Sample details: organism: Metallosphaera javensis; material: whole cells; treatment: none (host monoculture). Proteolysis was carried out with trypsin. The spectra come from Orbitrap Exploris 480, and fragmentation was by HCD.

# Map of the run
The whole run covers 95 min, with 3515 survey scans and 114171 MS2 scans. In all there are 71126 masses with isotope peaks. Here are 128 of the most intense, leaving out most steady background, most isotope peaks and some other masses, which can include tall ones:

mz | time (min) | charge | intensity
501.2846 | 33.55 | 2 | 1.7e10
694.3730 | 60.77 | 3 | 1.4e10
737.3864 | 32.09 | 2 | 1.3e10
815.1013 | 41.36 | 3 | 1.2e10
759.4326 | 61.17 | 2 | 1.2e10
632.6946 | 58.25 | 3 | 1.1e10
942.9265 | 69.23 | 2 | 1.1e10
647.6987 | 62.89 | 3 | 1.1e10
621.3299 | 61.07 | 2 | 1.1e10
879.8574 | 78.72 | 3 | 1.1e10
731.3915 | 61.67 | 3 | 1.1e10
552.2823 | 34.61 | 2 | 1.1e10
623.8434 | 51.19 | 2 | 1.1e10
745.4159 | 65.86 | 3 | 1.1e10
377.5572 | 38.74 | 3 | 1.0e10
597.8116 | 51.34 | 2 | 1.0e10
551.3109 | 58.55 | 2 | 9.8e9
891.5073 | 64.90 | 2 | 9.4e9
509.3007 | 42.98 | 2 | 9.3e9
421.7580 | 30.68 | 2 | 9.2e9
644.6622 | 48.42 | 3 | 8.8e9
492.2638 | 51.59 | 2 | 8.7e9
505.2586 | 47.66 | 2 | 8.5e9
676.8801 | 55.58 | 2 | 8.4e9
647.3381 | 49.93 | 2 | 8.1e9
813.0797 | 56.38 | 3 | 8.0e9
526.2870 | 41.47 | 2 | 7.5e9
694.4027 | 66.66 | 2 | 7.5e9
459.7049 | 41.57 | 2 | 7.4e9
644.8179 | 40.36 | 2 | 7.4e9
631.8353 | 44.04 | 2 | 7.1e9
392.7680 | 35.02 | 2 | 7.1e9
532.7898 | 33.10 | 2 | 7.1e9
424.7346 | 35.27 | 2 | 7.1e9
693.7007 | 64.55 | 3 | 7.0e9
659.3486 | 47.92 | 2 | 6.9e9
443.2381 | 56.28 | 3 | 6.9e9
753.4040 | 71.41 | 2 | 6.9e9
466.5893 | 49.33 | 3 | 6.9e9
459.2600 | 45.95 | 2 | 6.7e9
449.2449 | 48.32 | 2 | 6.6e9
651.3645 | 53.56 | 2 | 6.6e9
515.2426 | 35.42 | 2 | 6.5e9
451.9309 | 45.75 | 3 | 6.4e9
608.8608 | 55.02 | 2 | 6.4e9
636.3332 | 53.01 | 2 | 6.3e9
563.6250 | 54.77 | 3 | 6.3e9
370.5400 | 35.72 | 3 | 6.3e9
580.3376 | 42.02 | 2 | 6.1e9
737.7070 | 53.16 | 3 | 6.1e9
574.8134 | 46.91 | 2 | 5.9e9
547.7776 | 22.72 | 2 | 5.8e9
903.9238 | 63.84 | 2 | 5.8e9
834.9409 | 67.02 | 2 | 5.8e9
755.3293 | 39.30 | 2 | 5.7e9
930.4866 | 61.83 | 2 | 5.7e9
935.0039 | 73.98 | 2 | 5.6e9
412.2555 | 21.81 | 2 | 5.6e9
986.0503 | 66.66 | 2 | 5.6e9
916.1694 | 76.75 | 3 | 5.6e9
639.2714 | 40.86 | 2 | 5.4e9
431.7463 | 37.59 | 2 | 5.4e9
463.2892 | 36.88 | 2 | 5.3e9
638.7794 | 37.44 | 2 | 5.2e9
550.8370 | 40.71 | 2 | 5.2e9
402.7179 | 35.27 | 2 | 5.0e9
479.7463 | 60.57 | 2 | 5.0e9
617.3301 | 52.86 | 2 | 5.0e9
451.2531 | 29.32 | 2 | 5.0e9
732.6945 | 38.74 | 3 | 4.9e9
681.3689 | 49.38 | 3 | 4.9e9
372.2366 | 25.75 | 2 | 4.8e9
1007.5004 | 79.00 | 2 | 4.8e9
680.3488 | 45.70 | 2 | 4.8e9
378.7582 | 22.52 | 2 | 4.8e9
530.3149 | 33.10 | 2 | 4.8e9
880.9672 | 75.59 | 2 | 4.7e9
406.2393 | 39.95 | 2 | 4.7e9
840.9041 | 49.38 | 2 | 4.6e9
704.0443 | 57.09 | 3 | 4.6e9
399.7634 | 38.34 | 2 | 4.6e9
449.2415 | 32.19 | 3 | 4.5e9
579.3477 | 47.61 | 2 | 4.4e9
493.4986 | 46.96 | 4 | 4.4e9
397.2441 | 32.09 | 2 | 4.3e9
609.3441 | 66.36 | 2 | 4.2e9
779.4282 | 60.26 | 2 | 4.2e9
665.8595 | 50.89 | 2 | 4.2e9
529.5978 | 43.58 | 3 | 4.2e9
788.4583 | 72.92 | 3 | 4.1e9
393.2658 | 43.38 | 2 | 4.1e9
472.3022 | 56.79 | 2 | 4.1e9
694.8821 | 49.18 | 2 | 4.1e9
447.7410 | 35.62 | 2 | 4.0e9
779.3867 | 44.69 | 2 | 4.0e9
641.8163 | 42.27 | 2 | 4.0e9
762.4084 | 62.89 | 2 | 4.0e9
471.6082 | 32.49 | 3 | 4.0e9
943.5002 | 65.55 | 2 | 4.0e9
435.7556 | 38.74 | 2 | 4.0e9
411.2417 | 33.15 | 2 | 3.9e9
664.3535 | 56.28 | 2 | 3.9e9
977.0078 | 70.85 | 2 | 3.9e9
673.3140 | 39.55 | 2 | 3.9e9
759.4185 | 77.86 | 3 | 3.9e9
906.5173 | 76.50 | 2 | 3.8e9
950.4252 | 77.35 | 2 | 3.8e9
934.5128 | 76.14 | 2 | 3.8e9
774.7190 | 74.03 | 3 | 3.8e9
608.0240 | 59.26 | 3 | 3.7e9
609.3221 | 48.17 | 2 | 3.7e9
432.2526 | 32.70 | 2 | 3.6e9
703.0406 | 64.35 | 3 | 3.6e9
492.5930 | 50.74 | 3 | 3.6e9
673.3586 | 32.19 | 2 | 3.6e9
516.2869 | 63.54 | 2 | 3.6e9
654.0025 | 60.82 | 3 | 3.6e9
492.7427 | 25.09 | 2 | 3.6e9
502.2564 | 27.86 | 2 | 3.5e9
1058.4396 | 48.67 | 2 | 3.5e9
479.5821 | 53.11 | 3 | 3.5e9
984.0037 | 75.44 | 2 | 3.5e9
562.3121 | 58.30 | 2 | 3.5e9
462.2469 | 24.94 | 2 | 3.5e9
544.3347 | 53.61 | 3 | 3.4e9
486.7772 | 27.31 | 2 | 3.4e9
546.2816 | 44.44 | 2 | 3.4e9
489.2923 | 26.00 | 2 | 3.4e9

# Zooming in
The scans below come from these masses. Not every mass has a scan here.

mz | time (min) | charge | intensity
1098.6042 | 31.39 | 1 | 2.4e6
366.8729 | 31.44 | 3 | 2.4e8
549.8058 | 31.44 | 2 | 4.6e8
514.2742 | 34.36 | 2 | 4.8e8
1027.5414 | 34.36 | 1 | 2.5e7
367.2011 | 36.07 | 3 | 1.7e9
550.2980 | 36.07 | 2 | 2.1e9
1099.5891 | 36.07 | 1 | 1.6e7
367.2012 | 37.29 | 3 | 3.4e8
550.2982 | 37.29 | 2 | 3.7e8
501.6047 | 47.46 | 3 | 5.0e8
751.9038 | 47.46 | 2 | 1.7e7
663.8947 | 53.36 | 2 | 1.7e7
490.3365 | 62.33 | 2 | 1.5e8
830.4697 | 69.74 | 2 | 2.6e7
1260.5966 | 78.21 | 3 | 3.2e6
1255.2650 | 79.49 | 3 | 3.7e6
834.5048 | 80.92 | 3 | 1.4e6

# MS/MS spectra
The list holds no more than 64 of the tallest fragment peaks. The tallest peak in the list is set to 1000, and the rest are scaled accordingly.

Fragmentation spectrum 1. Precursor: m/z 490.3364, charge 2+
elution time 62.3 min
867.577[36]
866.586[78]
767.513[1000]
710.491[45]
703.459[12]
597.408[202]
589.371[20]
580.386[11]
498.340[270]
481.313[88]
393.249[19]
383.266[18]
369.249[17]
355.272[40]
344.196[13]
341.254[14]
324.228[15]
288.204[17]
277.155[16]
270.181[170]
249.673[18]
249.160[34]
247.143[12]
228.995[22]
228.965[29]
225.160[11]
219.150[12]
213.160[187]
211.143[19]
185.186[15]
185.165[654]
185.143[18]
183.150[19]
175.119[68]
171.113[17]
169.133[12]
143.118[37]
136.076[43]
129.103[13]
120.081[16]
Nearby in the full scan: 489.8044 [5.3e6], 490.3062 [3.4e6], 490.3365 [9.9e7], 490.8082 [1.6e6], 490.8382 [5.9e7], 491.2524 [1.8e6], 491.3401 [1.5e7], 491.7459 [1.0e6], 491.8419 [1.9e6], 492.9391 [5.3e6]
Labelled peaks: 143.118 -> GI-CO internal, 171.113 -> GI internal, 175.119 -> y1, 183.150 -> PL-CO internal, 185.165 -> a2, 211.143 -> PL internal, 213.160 -> b2, 249.673 -> y4++, 270.181 -> b3, 288.204 -> y2, 324.228 -> PLL internal, 355.272 -> a4, 369.249 -> VGIV internal, 383.266 -> b4, 481.313 -> y4-NH3, 498.340 -> y4, 580.386 -> y5-NH3, 597.408 -> y5, 710.491 -> y6, 767.513 -> y7, 866.586 -> y8
Candidates: {"LVGIVPLLR": 0.98}

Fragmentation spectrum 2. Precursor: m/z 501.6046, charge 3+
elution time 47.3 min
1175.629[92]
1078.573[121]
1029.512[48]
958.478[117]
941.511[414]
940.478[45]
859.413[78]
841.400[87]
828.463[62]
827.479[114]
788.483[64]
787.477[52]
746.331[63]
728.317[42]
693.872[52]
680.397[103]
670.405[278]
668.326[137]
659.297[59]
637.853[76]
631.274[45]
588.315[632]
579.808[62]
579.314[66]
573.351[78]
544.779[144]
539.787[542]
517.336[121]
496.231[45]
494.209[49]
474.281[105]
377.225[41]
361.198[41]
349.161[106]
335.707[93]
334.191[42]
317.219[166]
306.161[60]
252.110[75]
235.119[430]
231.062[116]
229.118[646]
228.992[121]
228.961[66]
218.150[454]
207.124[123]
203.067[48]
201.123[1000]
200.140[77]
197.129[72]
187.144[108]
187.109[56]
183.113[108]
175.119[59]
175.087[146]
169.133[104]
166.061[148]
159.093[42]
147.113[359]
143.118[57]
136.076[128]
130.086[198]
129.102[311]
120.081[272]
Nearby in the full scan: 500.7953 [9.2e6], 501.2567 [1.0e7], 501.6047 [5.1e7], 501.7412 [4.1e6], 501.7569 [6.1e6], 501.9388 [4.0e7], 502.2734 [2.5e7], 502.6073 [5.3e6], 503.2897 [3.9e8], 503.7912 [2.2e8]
Labelled peaks: 120.081 -> Imm-F, 129.102 -> y1-H2O, 130.086 -> y1-NH3, 136.076 -> Imm-Y, 147.113 -> y1, 169.133 -> VP-CO internal, 197.129 -> VP internal, 200.140 -> y2-H2O, 201.123 -> a2, 207.124 -> PH-CO internal, 218.150 -> y2, 229.118 -> b2, 235.119 -> PH internal, 252.110 -> HN internal, 317.219 -> y3, 334.191 -> VPH internal, 349.161 -> PHN internal, 496.231 -> PHNF internal, 517.336 -> y5, 539.787 -> y9++, 579.314 -> y10-H2O++, 579.808 -> y10-NH3++, 588.315 -> y10++, 637.853 -> y11++, 659.297 -> PHNFY internal, 680.397 -> y6, 746.331 -> PHNFYS internal, 941.511 -> y8, 1078.573 -> y9, 1175.629 -> y10
Candidates: {"VEVPHNFYSIVAK": 0.99}

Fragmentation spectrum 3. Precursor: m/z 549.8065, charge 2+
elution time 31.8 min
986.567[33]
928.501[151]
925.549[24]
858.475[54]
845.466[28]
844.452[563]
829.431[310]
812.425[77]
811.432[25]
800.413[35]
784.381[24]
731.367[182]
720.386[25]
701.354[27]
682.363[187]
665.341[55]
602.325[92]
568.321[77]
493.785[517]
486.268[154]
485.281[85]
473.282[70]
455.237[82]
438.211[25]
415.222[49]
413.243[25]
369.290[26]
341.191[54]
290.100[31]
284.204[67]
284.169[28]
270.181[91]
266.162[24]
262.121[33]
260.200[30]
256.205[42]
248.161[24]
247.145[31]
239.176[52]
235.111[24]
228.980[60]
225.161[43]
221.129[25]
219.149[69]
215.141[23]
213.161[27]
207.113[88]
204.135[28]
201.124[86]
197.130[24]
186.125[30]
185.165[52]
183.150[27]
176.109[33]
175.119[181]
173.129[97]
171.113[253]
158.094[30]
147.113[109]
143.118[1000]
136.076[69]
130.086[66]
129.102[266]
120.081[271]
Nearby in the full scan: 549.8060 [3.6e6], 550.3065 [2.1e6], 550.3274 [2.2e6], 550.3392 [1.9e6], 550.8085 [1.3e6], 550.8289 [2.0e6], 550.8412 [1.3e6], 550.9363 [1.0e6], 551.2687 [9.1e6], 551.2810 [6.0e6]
Labelled peaks: 120.081 -> Imm-F, 129.102 -> y1-H2O, 130.086 -> y1-NH3, 143.118 -> a2, 147.113 -> y1, 171.113 -> b2, 185.165 -> IV-CO internal, 213.161 -> IV internal, 219.149 -> VF-CO internal, 247.145 -> VF internal, 262.121 -> FN internal, 266.162 -> y2-H2O, 270.181 -> b3, 284.169 -> y2, 341.191 -> y3, 415.222 -> y7++, 438.211 -> y4-NH3, 455.237 -> y4, 568.321 -> y5, 665.341 -> y6-NH3, 682.363 -> y6, 829.431 -> y7, 928.501 -> y8
Candidates: {"GIVFNINGHK": 0.99}

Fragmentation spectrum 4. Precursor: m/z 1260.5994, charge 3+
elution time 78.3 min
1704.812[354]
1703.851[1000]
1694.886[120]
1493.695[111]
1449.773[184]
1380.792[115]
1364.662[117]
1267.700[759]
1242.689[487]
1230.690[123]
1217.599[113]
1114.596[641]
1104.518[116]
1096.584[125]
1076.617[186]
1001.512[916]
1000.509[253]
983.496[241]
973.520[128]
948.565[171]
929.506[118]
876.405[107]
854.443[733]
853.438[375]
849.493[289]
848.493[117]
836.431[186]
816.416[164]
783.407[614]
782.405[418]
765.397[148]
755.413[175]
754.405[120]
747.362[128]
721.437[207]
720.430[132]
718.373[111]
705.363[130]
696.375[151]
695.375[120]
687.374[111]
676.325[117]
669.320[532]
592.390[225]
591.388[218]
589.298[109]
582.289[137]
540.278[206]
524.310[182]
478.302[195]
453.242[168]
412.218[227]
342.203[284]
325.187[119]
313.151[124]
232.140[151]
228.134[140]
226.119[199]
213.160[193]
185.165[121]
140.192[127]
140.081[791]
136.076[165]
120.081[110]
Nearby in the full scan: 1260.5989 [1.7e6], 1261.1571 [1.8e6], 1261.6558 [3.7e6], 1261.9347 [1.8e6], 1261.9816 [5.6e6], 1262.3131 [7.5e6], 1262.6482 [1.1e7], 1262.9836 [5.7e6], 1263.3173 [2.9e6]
Labelled peaks: 120.081 -> Imm-F, 136.076 -> Imm-Y, 232.140 -> y2, 589.298 -> y5, 816.416 -> y7, 929.506 -> y8, 1267.700 -> y11, 1380.792 -> y12
Candidates: {"LEDYAFLSDYGEKDEFGM[Oxidation]SWLPQLLVQLEDGR": 0.60}

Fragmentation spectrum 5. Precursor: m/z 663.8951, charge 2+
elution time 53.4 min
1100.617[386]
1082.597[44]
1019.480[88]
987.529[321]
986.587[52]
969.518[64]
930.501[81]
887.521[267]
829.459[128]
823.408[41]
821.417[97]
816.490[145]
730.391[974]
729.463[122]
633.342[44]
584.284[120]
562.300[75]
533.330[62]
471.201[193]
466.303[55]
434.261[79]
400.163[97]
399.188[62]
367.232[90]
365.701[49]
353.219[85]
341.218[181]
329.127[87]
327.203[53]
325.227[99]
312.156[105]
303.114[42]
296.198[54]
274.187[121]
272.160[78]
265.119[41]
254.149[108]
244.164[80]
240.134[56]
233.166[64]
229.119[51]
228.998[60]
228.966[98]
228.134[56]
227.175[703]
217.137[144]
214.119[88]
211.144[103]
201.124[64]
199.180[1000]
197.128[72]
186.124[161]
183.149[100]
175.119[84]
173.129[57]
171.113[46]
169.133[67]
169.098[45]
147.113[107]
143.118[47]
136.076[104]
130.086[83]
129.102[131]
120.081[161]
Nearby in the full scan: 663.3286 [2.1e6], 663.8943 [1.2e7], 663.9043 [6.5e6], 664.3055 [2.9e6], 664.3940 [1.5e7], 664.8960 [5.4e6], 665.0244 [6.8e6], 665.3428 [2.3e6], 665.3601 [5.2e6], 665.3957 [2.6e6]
Labelled peaks: 129.102 -> y1-H2O, 130.086 -> y1-NH3, 143.118 -> LG-CO internal, 147.113 -> y1, 169.098 -> PA internal, 169.133 -> VP-CO internal, 171.113 -> LG internal, 173.129 -> TV-CO internal, 197.128 -> VP internal, 199.180 -> a2, 201.124 -> TV internal, 227.175 -> b2, 254.149 -> LGT-H2O internal, 272.160 -> LGT internal, 303.114 -> AC[Carbamidomethyl]A internal, 329.127 -> PAC[Carbamidomethyl] internal, 365.701 -> y7++, 400.163 -> PAC[Carbamidomethyl]A internal, 471.201 -> PAC[Carbamidomethyl]AA internal, 562.300 -> y5, 584.284 -> PAC[Carbamidomethyl]AAL internal, 633.342 -> y6, 730.391 -> y7, 829.459 -> y8, 930.501 -> y9, 969.518 -> y10-H2O, 987.529 -> y10, 1082.597 -> y11-H2O, 1100.617 -> y11
Candidates: {"ILLGTVPAC[Carbamidomethyl]AALK": 0.99}

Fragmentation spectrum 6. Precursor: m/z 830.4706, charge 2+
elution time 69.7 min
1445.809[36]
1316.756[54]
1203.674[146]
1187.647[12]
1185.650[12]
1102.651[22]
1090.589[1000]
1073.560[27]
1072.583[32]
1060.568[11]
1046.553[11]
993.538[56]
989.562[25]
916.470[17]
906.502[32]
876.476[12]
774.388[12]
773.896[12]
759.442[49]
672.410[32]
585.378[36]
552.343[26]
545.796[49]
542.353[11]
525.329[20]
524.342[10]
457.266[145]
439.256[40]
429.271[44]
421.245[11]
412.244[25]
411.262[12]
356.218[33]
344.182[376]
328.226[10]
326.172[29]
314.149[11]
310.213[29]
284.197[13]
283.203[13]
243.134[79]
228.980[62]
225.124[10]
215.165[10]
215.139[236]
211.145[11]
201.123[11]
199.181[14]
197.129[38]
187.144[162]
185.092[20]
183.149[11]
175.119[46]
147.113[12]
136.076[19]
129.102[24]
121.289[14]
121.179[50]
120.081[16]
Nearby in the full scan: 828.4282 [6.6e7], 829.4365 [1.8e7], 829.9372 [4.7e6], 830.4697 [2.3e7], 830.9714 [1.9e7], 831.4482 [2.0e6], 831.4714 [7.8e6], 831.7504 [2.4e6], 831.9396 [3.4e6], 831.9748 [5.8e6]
Labelled peaks: 120.081 -> Imm-F, 175.119 -> y1, 183.149 -> LP-CO internal, 185.092 -> PS internal, 187.144 -> a2, 197.129 -> b2-H2O, 201.123 -> TV internal, 211.145 -> LP internal, 215.139 -> b2, 225.124 -> LE-H2O internal, 243.134 -> LE internal, 326.172 -> b3-H2O, 344.182 -> b3, 356.218 -> LEI internal, 411.262 -> ILPS internal, 429.271 -> a4, 439.256 -> b4-H2O, 457.266 -> b4, 545.796 -> y10++, 552.343 -> b5-H2O, 585.378 -> y5, 672.410 -> y6, 759.442 -> y7, 906.502 -> y8, 993.538 -> y9, 1072.583 -> y10-H2O, 1073.560 -> y10-NH3, 1090.589 -> y10, 1203.674 -> y11, 1316.756 -> y12, 1445.809 -> y13
Candidates: {"TLEILPSFSSPTVIR": 0.99}

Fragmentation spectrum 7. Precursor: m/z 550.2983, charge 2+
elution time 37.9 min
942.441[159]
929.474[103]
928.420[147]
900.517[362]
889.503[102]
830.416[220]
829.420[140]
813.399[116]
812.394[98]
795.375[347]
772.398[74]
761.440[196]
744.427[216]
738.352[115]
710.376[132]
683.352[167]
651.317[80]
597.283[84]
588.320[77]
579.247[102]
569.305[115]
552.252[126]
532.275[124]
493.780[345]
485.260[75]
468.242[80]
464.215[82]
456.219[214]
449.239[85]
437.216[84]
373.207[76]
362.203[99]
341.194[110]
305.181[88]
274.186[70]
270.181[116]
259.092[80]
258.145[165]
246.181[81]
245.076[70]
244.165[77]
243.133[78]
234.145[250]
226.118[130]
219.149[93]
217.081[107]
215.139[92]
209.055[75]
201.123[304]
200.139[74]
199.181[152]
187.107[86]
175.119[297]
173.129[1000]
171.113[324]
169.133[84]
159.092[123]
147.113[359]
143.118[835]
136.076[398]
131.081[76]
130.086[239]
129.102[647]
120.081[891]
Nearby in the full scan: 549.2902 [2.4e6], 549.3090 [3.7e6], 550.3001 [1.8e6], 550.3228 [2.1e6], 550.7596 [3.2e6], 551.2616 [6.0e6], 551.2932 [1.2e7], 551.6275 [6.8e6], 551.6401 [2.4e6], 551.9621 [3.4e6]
Against scan 3, this peptide measures about 0.98 Da heavier. Shared peaks include scan 3's b2, b3, y1 and y3. Shifted by that mass: scan 3's y4 to 456.219, y5 to 569.305, y6 to 683.352, y7 to 830.416.
Labelled peaks: 120.081 -> Imm-F, 129.102 -> y1-H2O, 130.086 -> y1-NH3, 143.118 -> a2, 147.113 -> y1, 171.113 -> b2, 270.181 -> b3, 341.194 -> y3, 456.219 -> y4, 468.242 -> b9-H2O++, 569.305 -> y5, 683.352 -> y6, 830.416 -> y7
Candidates: {"GIVFNIN[Deamidated]GHK": 0.99}

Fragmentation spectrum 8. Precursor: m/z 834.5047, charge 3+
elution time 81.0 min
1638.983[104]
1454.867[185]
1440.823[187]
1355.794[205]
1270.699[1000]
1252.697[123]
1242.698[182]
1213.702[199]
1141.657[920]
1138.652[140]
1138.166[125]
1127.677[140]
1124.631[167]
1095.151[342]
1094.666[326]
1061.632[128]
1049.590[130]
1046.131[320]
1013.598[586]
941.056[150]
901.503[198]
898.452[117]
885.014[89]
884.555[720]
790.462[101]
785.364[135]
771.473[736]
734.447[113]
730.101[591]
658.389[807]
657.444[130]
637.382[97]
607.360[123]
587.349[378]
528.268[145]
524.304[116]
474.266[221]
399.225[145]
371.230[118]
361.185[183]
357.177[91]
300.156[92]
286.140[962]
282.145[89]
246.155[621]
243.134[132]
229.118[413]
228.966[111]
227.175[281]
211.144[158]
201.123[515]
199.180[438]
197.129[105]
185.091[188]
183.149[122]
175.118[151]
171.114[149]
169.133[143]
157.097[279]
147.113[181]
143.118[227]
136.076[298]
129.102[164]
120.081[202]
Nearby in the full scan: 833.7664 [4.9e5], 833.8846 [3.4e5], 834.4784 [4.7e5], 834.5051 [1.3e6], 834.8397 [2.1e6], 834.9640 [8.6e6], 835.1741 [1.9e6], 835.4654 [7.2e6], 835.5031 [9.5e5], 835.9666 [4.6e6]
Labelled peaks: 129.102 -> y1-H2O, 147.113 -> y1, 199.180 -> a2, 227.175 -> b2, 657.444 -> y6, 730.101 -> y20+++, 901.503 -> y8, 941.056 -> y17++, 1046.131 -> y19++, 1094.666 -> y20++, 1127.677 -> y10, 1138.166 -> y21++, 1242.698 -> y11, 1355.794 -> y12, 1454.867 -> y13, 1638.983 -> y15
Candidates: {"LLSPPLIEAIVLDILEDGRVVVK": 0.99}

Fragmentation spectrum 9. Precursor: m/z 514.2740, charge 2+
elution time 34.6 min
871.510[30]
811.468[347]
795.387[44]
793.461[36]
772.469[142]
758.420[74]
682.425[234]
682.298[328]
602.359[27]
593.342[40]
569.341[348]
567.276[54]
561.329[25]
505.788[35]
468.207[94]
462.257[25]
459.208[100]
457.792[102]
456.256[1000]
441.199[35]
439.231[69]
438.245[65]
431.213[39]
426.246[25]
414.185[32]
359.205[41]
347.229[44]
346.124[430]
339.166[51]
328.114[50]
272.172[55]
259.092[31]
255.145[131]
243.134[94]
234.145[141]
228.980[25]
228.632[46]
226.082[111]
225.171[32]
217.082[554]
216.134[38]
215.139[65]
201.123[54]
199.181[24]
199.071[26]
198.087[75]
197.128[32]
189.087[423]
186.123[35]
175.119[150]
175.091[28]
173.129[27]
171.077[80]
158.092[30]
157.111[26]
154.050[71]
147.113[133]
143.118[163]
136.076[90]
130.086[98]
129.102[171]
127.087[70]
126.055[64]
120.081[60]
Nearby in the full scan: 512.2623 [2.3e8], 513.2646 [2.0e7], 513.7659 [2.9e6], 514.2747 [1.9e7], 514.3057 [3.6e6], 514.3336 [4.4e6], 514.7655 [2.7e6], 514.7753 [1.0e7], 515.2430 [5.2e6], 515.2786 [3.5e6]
Labelled peaks: 158.092 -> y1-NH3, 175.119 -> y1, 189.087 -> a2, 199.071 -> b2-H2O, 215.139 -> EL-CO internal, 217.082 -> b2, 228.632 -> y4++, 243.134 -> EL internal, 255.145 -> y2-NH3, 259.092 -> EE internal, 272.172 -> y2, 328.114 -> b3-H2O, 346.124 -> b3, 359.205 -> y3, 431.213 -> a4, 438.245 -> y4-H2O, 439.231 -> y4-NH3, 441.199 -> b4-H2O, 456.256 -> y4, 459.208 -> b4, 569.341 -> y5, 682.425 -> y6, 793.461 -> y7-H2O, 811.468 -> y7
Candidates: {"SEELLPSPR": 0.99}

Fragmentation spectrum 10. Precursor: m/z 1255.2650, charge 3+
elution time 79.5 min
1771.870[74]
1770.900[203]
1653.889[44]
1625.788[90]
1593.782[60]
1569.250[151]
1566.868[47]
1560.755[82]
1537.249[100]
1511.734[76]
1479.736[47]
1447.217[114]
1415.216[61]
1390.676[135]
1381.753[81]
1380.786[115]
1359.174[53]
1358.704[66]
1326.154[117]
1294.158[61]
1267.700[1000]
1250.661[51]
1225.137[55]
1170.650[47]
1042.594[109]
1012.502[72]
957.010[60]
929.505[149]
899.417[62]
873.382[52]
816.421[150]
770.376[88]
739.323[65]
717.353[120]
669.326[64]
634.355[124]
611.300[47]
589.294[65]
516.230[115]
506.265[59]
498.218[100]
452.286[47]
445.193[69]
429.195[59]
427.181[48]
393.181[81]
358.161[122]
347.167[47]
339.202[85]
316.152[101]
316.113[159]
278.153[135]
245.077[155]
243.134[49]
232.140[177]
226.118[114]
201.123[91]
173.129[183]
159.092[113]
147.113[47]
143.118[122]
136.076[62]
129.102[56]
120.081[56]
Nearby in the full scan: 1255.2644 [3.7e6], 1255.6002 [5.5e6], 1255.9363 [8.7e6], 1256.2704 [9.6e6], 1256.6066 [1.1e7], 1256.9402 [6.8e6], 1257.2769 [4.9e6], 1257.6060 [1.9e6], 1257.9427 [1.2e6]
Labelled peaks: 120.081 -> Imm-F, 136.076 -> Imm-Y, 159.092 -> Imm-W, 173.129 -> LS-CO internal, 201.123 -> LS internal, 226.118 -> PQ internal, 232.140 -> y2, 243.134 -> b2, 245.077 -> ED internal, 316.152 -> LSD internal, 339.202 -> LPQ internal, 347.167 -> y3, 358.161 -> b3, 452.286 -> LPQL internal, 589.294 -> y5, 634.355 -> y11++, 717.353 -> y6, 739.323 -> b6, 816.421 -> y7, 929.505 -> y8, 1042.594 -> y9, 1170.650 -> y10, 1267.700 -> y11, 1380.786 -> y12, 1566.868 -> y13, 1653.889 -> y14
Candidates: {"LEDYAFLSDYGEKDEFGMSWLPQLLVQLEDGR": 0.90}

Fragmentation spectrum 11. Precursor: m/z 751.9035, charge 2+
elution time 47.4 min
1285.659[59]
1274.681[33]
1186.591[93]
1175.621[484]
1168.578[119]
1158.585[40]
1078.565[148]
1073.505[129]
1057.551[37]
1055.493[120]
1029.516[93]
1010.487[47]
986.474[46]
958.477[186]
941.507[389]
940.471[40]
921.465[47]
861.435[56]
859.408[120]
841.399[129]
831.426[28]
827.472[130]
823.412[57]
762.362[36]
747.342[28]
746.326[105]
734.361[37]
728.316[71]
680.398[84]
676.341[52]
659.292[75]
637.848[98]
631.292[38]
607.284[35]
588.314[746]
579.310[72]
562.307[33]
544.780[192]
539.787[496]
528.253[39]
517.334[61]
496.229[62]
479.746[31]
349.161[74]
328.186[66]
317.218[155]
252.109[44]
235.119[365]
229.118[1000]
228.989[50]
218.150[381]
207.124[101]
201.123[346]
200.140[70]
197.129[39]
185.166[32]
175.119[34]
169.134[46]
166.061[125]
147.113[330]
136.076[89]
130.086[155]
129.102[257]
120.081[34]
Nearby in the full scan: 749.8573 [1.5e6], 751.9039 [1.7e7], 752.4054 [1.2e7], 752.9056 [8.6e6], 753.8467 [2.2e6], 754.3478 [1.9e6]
The same neutral mass as scan 2, at another charge and at about the same time. Recurring here: that scan's y5, y6, y8, y9, y9++, y10, y10++ and y11++.
Labelled peaks: 120.081 -> Imm-F, 129.102 -> y1-H2O, 130.086 -> y1-NH3, 136.076 -> Imm-Y, 147.113 -> y1, 169.134 -> VP-CO internal, 197.129 -> VP internal, 200.140 -> y2-H2O, 201.123 -> a2, 207.124 -> PH-CO internal, 218.150 -> y2, 229.118 -> b2, 235.119 -> PH internal, 252.109 -> HN internal, 317.218 -> y3, 328.186 -> b3, 349.161 -> PHN internal, 496.229 -> PHNF internal, 517.334 -> y5, 528.253 -> b9-H2O++, 539.787 -> y9++, 579.310 -> y10-H2O++, 588.314 -> y10++, 637.848 -> y11++, 659.292 -> PHNFY internal, 676.341 -> b6, 680.398 -> y6, 746.326 -> PHNFYS internal, 823.412 -> b7, 827.472 -> y7, 941.507 -> y8, 958.477 -> a8, 986.474 -> b8, 1055.493 -> b9-H2O, 1073.505 -> b9, 1078.565 -> y9, 1158.585 -> y10-NH3, 1168.578 -> b10-H2O, 1175.621 -> y10, 1186.591 -> b10, 1274.681 -> y11, 1285.659 -> b11
Candidates: {"VEVPHNFYSIVAK": 0.99}

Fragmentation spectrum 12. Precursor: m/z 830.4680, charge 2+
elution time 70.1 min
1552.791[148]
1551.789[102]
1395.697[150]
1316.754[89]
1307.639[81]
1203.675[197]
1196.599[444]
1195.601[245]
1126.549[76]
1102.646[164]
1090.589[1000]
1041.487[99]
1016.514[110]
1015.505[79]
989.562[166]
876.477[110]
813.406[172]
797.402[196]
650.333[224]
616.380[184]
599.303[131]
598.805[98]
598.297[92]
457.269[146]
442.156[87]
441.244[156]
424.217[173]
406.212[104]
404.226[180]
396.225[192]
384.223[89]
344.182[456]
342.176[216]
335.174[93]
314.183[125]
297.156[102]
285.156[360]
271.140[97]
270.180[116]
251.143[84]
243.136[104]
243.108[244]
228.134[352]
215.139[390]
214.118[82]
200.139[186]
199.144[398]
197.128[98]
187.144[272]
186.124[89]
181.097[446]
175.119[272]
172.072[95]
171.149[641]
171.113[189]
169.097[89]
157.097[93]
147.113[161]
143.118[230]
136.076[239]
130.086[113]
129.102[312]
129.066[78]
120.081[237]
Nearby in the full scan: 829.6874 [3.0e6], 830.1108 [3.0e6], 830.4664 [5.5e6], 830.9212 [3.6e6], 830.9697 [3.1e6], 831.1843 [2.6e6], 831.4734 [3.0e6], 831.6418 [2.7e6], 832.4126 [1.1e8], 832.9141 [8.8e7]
The same precursor as scan 6 and at about the same time. Shared peaks include scan 6's b2, b3, b4, y1, y10, y11 and y12.
Labelled peaks: 120.081 -> Imm-F, 175.119 -> y1, 187.144 -> a2, 197.128 -> b2-H2O, 215.139 -> b2, 344.182 -> b3, 457.269 -> b4, 1090.589 -> y10, 1203.675 -> y11, 1316.754 -> y12
Candidates: {"TLEILPSFSSPTVIR": 0.90}

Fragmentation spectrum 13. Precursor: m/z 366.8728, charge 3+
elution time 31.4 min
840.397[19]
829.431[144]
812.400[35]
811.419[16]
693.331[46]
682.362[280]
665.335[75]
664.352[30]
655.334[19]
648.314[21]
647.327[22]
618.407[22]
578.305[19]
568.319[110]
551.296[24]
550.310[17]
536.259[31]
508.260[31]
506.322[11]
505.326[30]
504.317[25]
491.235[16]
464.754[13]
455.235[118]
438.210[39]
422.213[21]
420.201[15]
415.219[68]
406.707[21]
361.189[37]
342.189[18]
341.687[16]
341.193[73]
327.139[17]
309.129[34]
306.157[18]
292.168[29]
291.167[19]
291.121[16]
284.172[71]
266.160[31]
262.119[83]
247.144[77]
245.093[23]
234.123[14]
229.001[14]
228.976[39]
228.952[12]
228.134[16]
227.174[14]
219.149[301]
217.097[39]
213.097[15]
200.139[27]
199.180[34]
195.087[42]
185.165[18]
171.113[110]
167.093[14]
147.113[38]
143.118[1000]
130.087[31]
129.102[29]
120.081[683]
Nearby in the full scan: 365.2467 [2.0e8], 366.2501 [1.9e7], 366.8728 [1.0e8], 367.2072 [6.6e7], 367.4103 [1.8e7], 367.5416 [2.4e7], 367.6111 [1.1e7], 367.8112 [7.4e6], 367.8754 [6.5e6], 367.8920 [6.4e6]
Same neutral mass as scan 3, at another charge and at about the same time. The peaks in common include that scan's y1, y2, y3, y4, y5, y6, y7 and y7++.
Labelled peaks: 120.081 -> Imm-F, 129.102 -> y1-H2O, 130.087 -> y1-NH3, 143.118 -> a2, 147.113 -> y1, 167.093 -> GH-CO internal, 171.113 -> b2, 195.087 -> GH internal, 200.139 -> NI-CO internal, 219.149 -> VF-CO internal, 228.134 -> NI internal, 234.123 -> FN-CO internal, 247.144 -> VF internal, 262.119 -> FN internal, 266.160 -> y2-H2O, 284.172 -> y2, 309.129 -> NGH internal, 341.193 -> y3, 341.687 -> y6++, 361.189 -> VFN internal, 406.707 -> y7-NH3++, 415.219 -> y7++, 422.213 -> INGH internal, 438.210 -> y4-NH3, 455.235 -> y4, 464.754 -> y8++, 551.296 -> y5-NH3, 568.319 -> y5, 665.335 -> y6-NH3, 682.362 -> y6, 812.400 -> y7-NH3, 829.431 -> y7
Candidates: {"GIVFNINGHK": 0.99}

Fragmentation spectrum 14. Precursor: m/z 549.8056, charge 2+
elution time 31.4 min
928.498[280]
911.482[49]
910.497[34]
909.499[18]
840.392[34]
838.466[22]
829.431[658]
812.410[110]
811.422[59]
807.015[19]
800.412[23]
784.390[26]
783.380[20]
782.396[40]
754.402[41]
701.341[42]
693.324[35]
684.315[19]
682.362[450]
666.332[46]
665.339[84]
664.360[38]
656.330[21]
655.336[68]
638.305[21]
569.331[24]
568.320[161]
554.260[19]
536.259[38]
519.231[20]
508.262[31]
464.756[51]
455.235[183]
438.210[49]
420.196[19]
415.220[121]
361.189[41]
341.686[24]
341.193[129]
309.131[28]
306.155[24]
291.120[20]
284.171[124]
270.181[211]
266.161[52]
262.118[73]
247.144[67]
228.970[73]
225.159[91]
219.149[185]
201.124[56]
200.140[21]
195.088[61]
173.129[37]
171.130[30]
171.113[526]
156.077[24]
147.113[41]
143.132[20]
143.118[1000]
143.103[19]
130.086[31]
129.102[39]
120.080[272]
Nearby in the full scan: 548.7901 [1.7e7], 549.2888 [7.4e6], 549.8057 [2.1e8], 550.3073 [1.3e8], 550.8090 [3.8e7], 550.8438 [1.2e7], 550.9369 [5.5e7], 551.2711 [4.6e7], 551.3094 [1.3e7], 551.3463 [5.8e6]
The same neutral mass as scan 13, at another charge and at about the same time. The peaks in common include scan 13's y3, y4, y5, y6, y6++, y7, y7++ and y8++.
Labelled peaks: 120.080 -> Imm-F, 129.102 -> y1-H2O, 130.086 -> y1-NH3, 143.118 -> a2, 147.113 -> y1, 171.113 -> b2, 195.088 -> GH internal, 219.149 -> VF-CO internal, 247.144 -> VF internal, 262.118 -> FN internal, 266.161 -> y2-H2O, 270.181 -> b3, 284.171 -> y2, 309.131 -> NGH internal, 341.193 -> y3, 341.686 -> y6++, 361.189 -> VFN internal, 415.220 -> y7++, 438.210 -> y4-NH3, 455.235 -> y4, 464.756 -> y8++, 568.320 -> y5, 665.339 -> y6-NH3, 682.362 -> y6, 812.410 -> y7-NH3, 829.431 -> y7, 911.482 -> y8-NH3, 928.498 -> y8
Candidates: {"GIVFNINGHK": 0.99}

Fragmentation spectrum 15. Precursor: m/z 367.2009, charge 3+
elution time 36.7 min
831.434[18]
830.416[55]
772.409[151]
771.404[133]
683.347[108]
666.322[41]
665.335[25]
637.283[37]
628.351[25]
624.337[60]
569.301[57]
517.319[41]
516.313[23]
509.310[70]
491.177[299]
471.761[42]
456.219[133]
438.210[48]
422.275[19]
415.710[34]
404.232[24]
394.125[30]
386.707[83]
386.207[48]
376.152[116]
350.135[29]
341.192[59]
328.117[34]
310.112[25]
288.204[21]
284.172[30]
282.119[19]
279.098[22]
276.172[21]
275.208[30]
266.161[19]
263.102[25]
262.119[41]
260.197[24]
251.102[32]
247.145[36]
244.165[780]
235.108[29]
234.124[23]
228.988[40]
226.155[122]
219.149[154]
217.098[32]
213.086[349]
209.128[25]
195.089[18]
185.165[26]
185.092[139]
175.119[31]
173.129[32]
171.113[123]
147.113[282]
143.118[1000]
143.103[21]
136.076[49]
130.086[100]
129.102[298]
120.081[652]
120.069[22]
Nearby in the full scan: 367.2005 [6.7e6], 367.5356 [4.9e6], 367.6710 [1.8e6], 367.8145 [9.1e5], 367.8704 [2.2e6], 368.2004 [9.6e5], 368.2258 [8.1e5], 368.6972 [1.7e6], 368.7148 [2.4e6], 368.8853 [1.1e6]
Same neutral mass as scan 7, in a different charge state. Recurring here: that scan's b2, y1, y3, y4, y5, y6 and y7.
Labelled peaks: 120.081 -> Imm-F, 129.102 -> y1-H2O, 130.086 -> y1-NH3, 143.118 -> a2, 147.113 -> y1, 171.113 -> b2, 195.089 -> GH internal, 219.149 -> VF-CO internal, 234.124 -> FN-CO internal, 247.145 -> VF internal, 262.119 -> FN internal, 266.161 -> y2-H2O, 284.172 -> y2, 310.112 -> N[Deamidated]GH internal, 341.192 -> y3, 415.710 -> y7++, 438.210 -> y4-H2O, 456.219 -> y4, 569.301 -> y5, 666.322 -> y6-NH3, 683.347 -> y6, 830.416 -> y7
Candidates: {"GIVFNIN[Deamidated]GHK": 0.99}

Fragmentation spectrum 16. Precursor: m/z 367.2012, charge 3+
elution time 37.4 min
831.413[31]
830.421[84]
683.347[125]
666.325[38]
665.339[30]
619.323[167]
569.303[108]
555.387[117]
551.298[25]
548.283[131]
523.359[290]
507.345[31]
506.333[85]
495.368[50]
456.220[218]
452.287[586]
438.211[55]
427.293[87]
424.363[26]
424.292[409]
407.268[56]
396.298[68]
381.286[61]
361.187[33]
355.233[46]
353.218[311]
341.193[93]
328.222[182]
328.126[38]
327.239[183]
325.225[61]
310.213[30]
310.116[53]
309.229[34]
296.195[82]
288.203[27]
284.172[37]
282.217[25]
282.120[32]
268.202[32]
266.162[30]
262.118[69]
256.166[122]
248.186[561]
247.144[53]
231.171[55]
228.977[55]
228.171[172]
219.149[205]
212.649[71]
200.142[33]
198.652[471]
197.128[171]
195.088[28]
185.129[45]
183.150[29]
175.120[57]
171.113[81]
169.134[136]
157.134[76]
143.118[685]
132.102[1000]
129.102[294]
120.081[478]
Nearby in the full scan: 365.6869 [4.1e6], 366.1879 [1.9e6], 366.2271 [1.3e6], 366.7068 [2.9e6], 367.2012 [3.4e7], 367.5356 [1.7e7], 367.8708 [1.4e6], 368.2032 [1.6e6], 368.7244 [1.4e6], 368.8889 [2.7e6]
The same neutral mass as scan 7, in a different charge state and at about the same time. The peaks in common include scan 7's b2, y3, y4, y5, y6 and y7.
Labelled peaks: 120.081 -> Imm-F, 129.102 -> y1-H2O, 143.118 -> a2, 171.113 -> b2, 266.162 -> y2-H2O, 284.172 -> y2, 310.116 -> N[Deamidated]GH internal, 341.193 -> y3, 361.187 -> VFN internal, 438.211 -> y4-H2O, 456.220 -> y4, 569.303 -> y5, 666.325 -> y6-NH3, 683.347 -> y6, 830.421 -> y7
Candidates: {"GIVFNIN[Deamidated]GHK": 0.99}

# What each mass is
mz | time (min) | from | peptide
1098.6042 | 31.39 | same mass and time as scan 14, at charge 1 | GIVFNINGHK
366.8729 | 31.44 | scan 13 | GIVFNINGHK
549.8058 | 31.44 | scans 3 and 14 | GIVFNINGHK
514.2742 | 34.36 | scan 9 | SEELLPSPR
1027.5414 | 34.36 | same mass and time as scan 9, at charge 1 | SEELLPSPR
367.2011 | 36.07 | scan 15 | GIVFNIN[Deamidated]GHK
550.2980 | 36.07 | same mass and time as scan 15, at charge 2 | GIVFNIN[Deamidated]GHK
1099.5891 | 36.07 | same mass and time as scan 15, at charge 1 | GIVFNIN[Deamidated]GHK
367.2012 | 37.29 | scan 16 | GIVFNIN[Deamidated]GHK
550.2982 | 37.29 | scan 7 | GIVFNIN[Deamidated]GHK
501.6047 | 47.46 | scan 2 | VEVPHNFYSIVAK
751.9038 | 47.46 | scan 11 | VEVPHNFYSIVAK
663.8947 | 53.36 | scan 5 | ILLGTVPAC[Carbamidomethyl]AALK
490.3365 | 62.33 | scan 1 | LVGIVPLLR
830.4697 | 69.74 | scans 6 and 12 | TLEILPSFSSPTVIR
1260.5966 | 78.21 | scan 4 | LEDYAFLSDYGEKDEFGM[Oxidation]SWLPQLLVQLEDGR (uncertain)
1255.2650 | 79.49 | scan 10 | LEDYAFLSDYGEKDEFGMSWLPQLLVQLEDGR
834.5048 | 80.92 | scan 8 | LLSPPLIEAIVLDILEDGRVVVK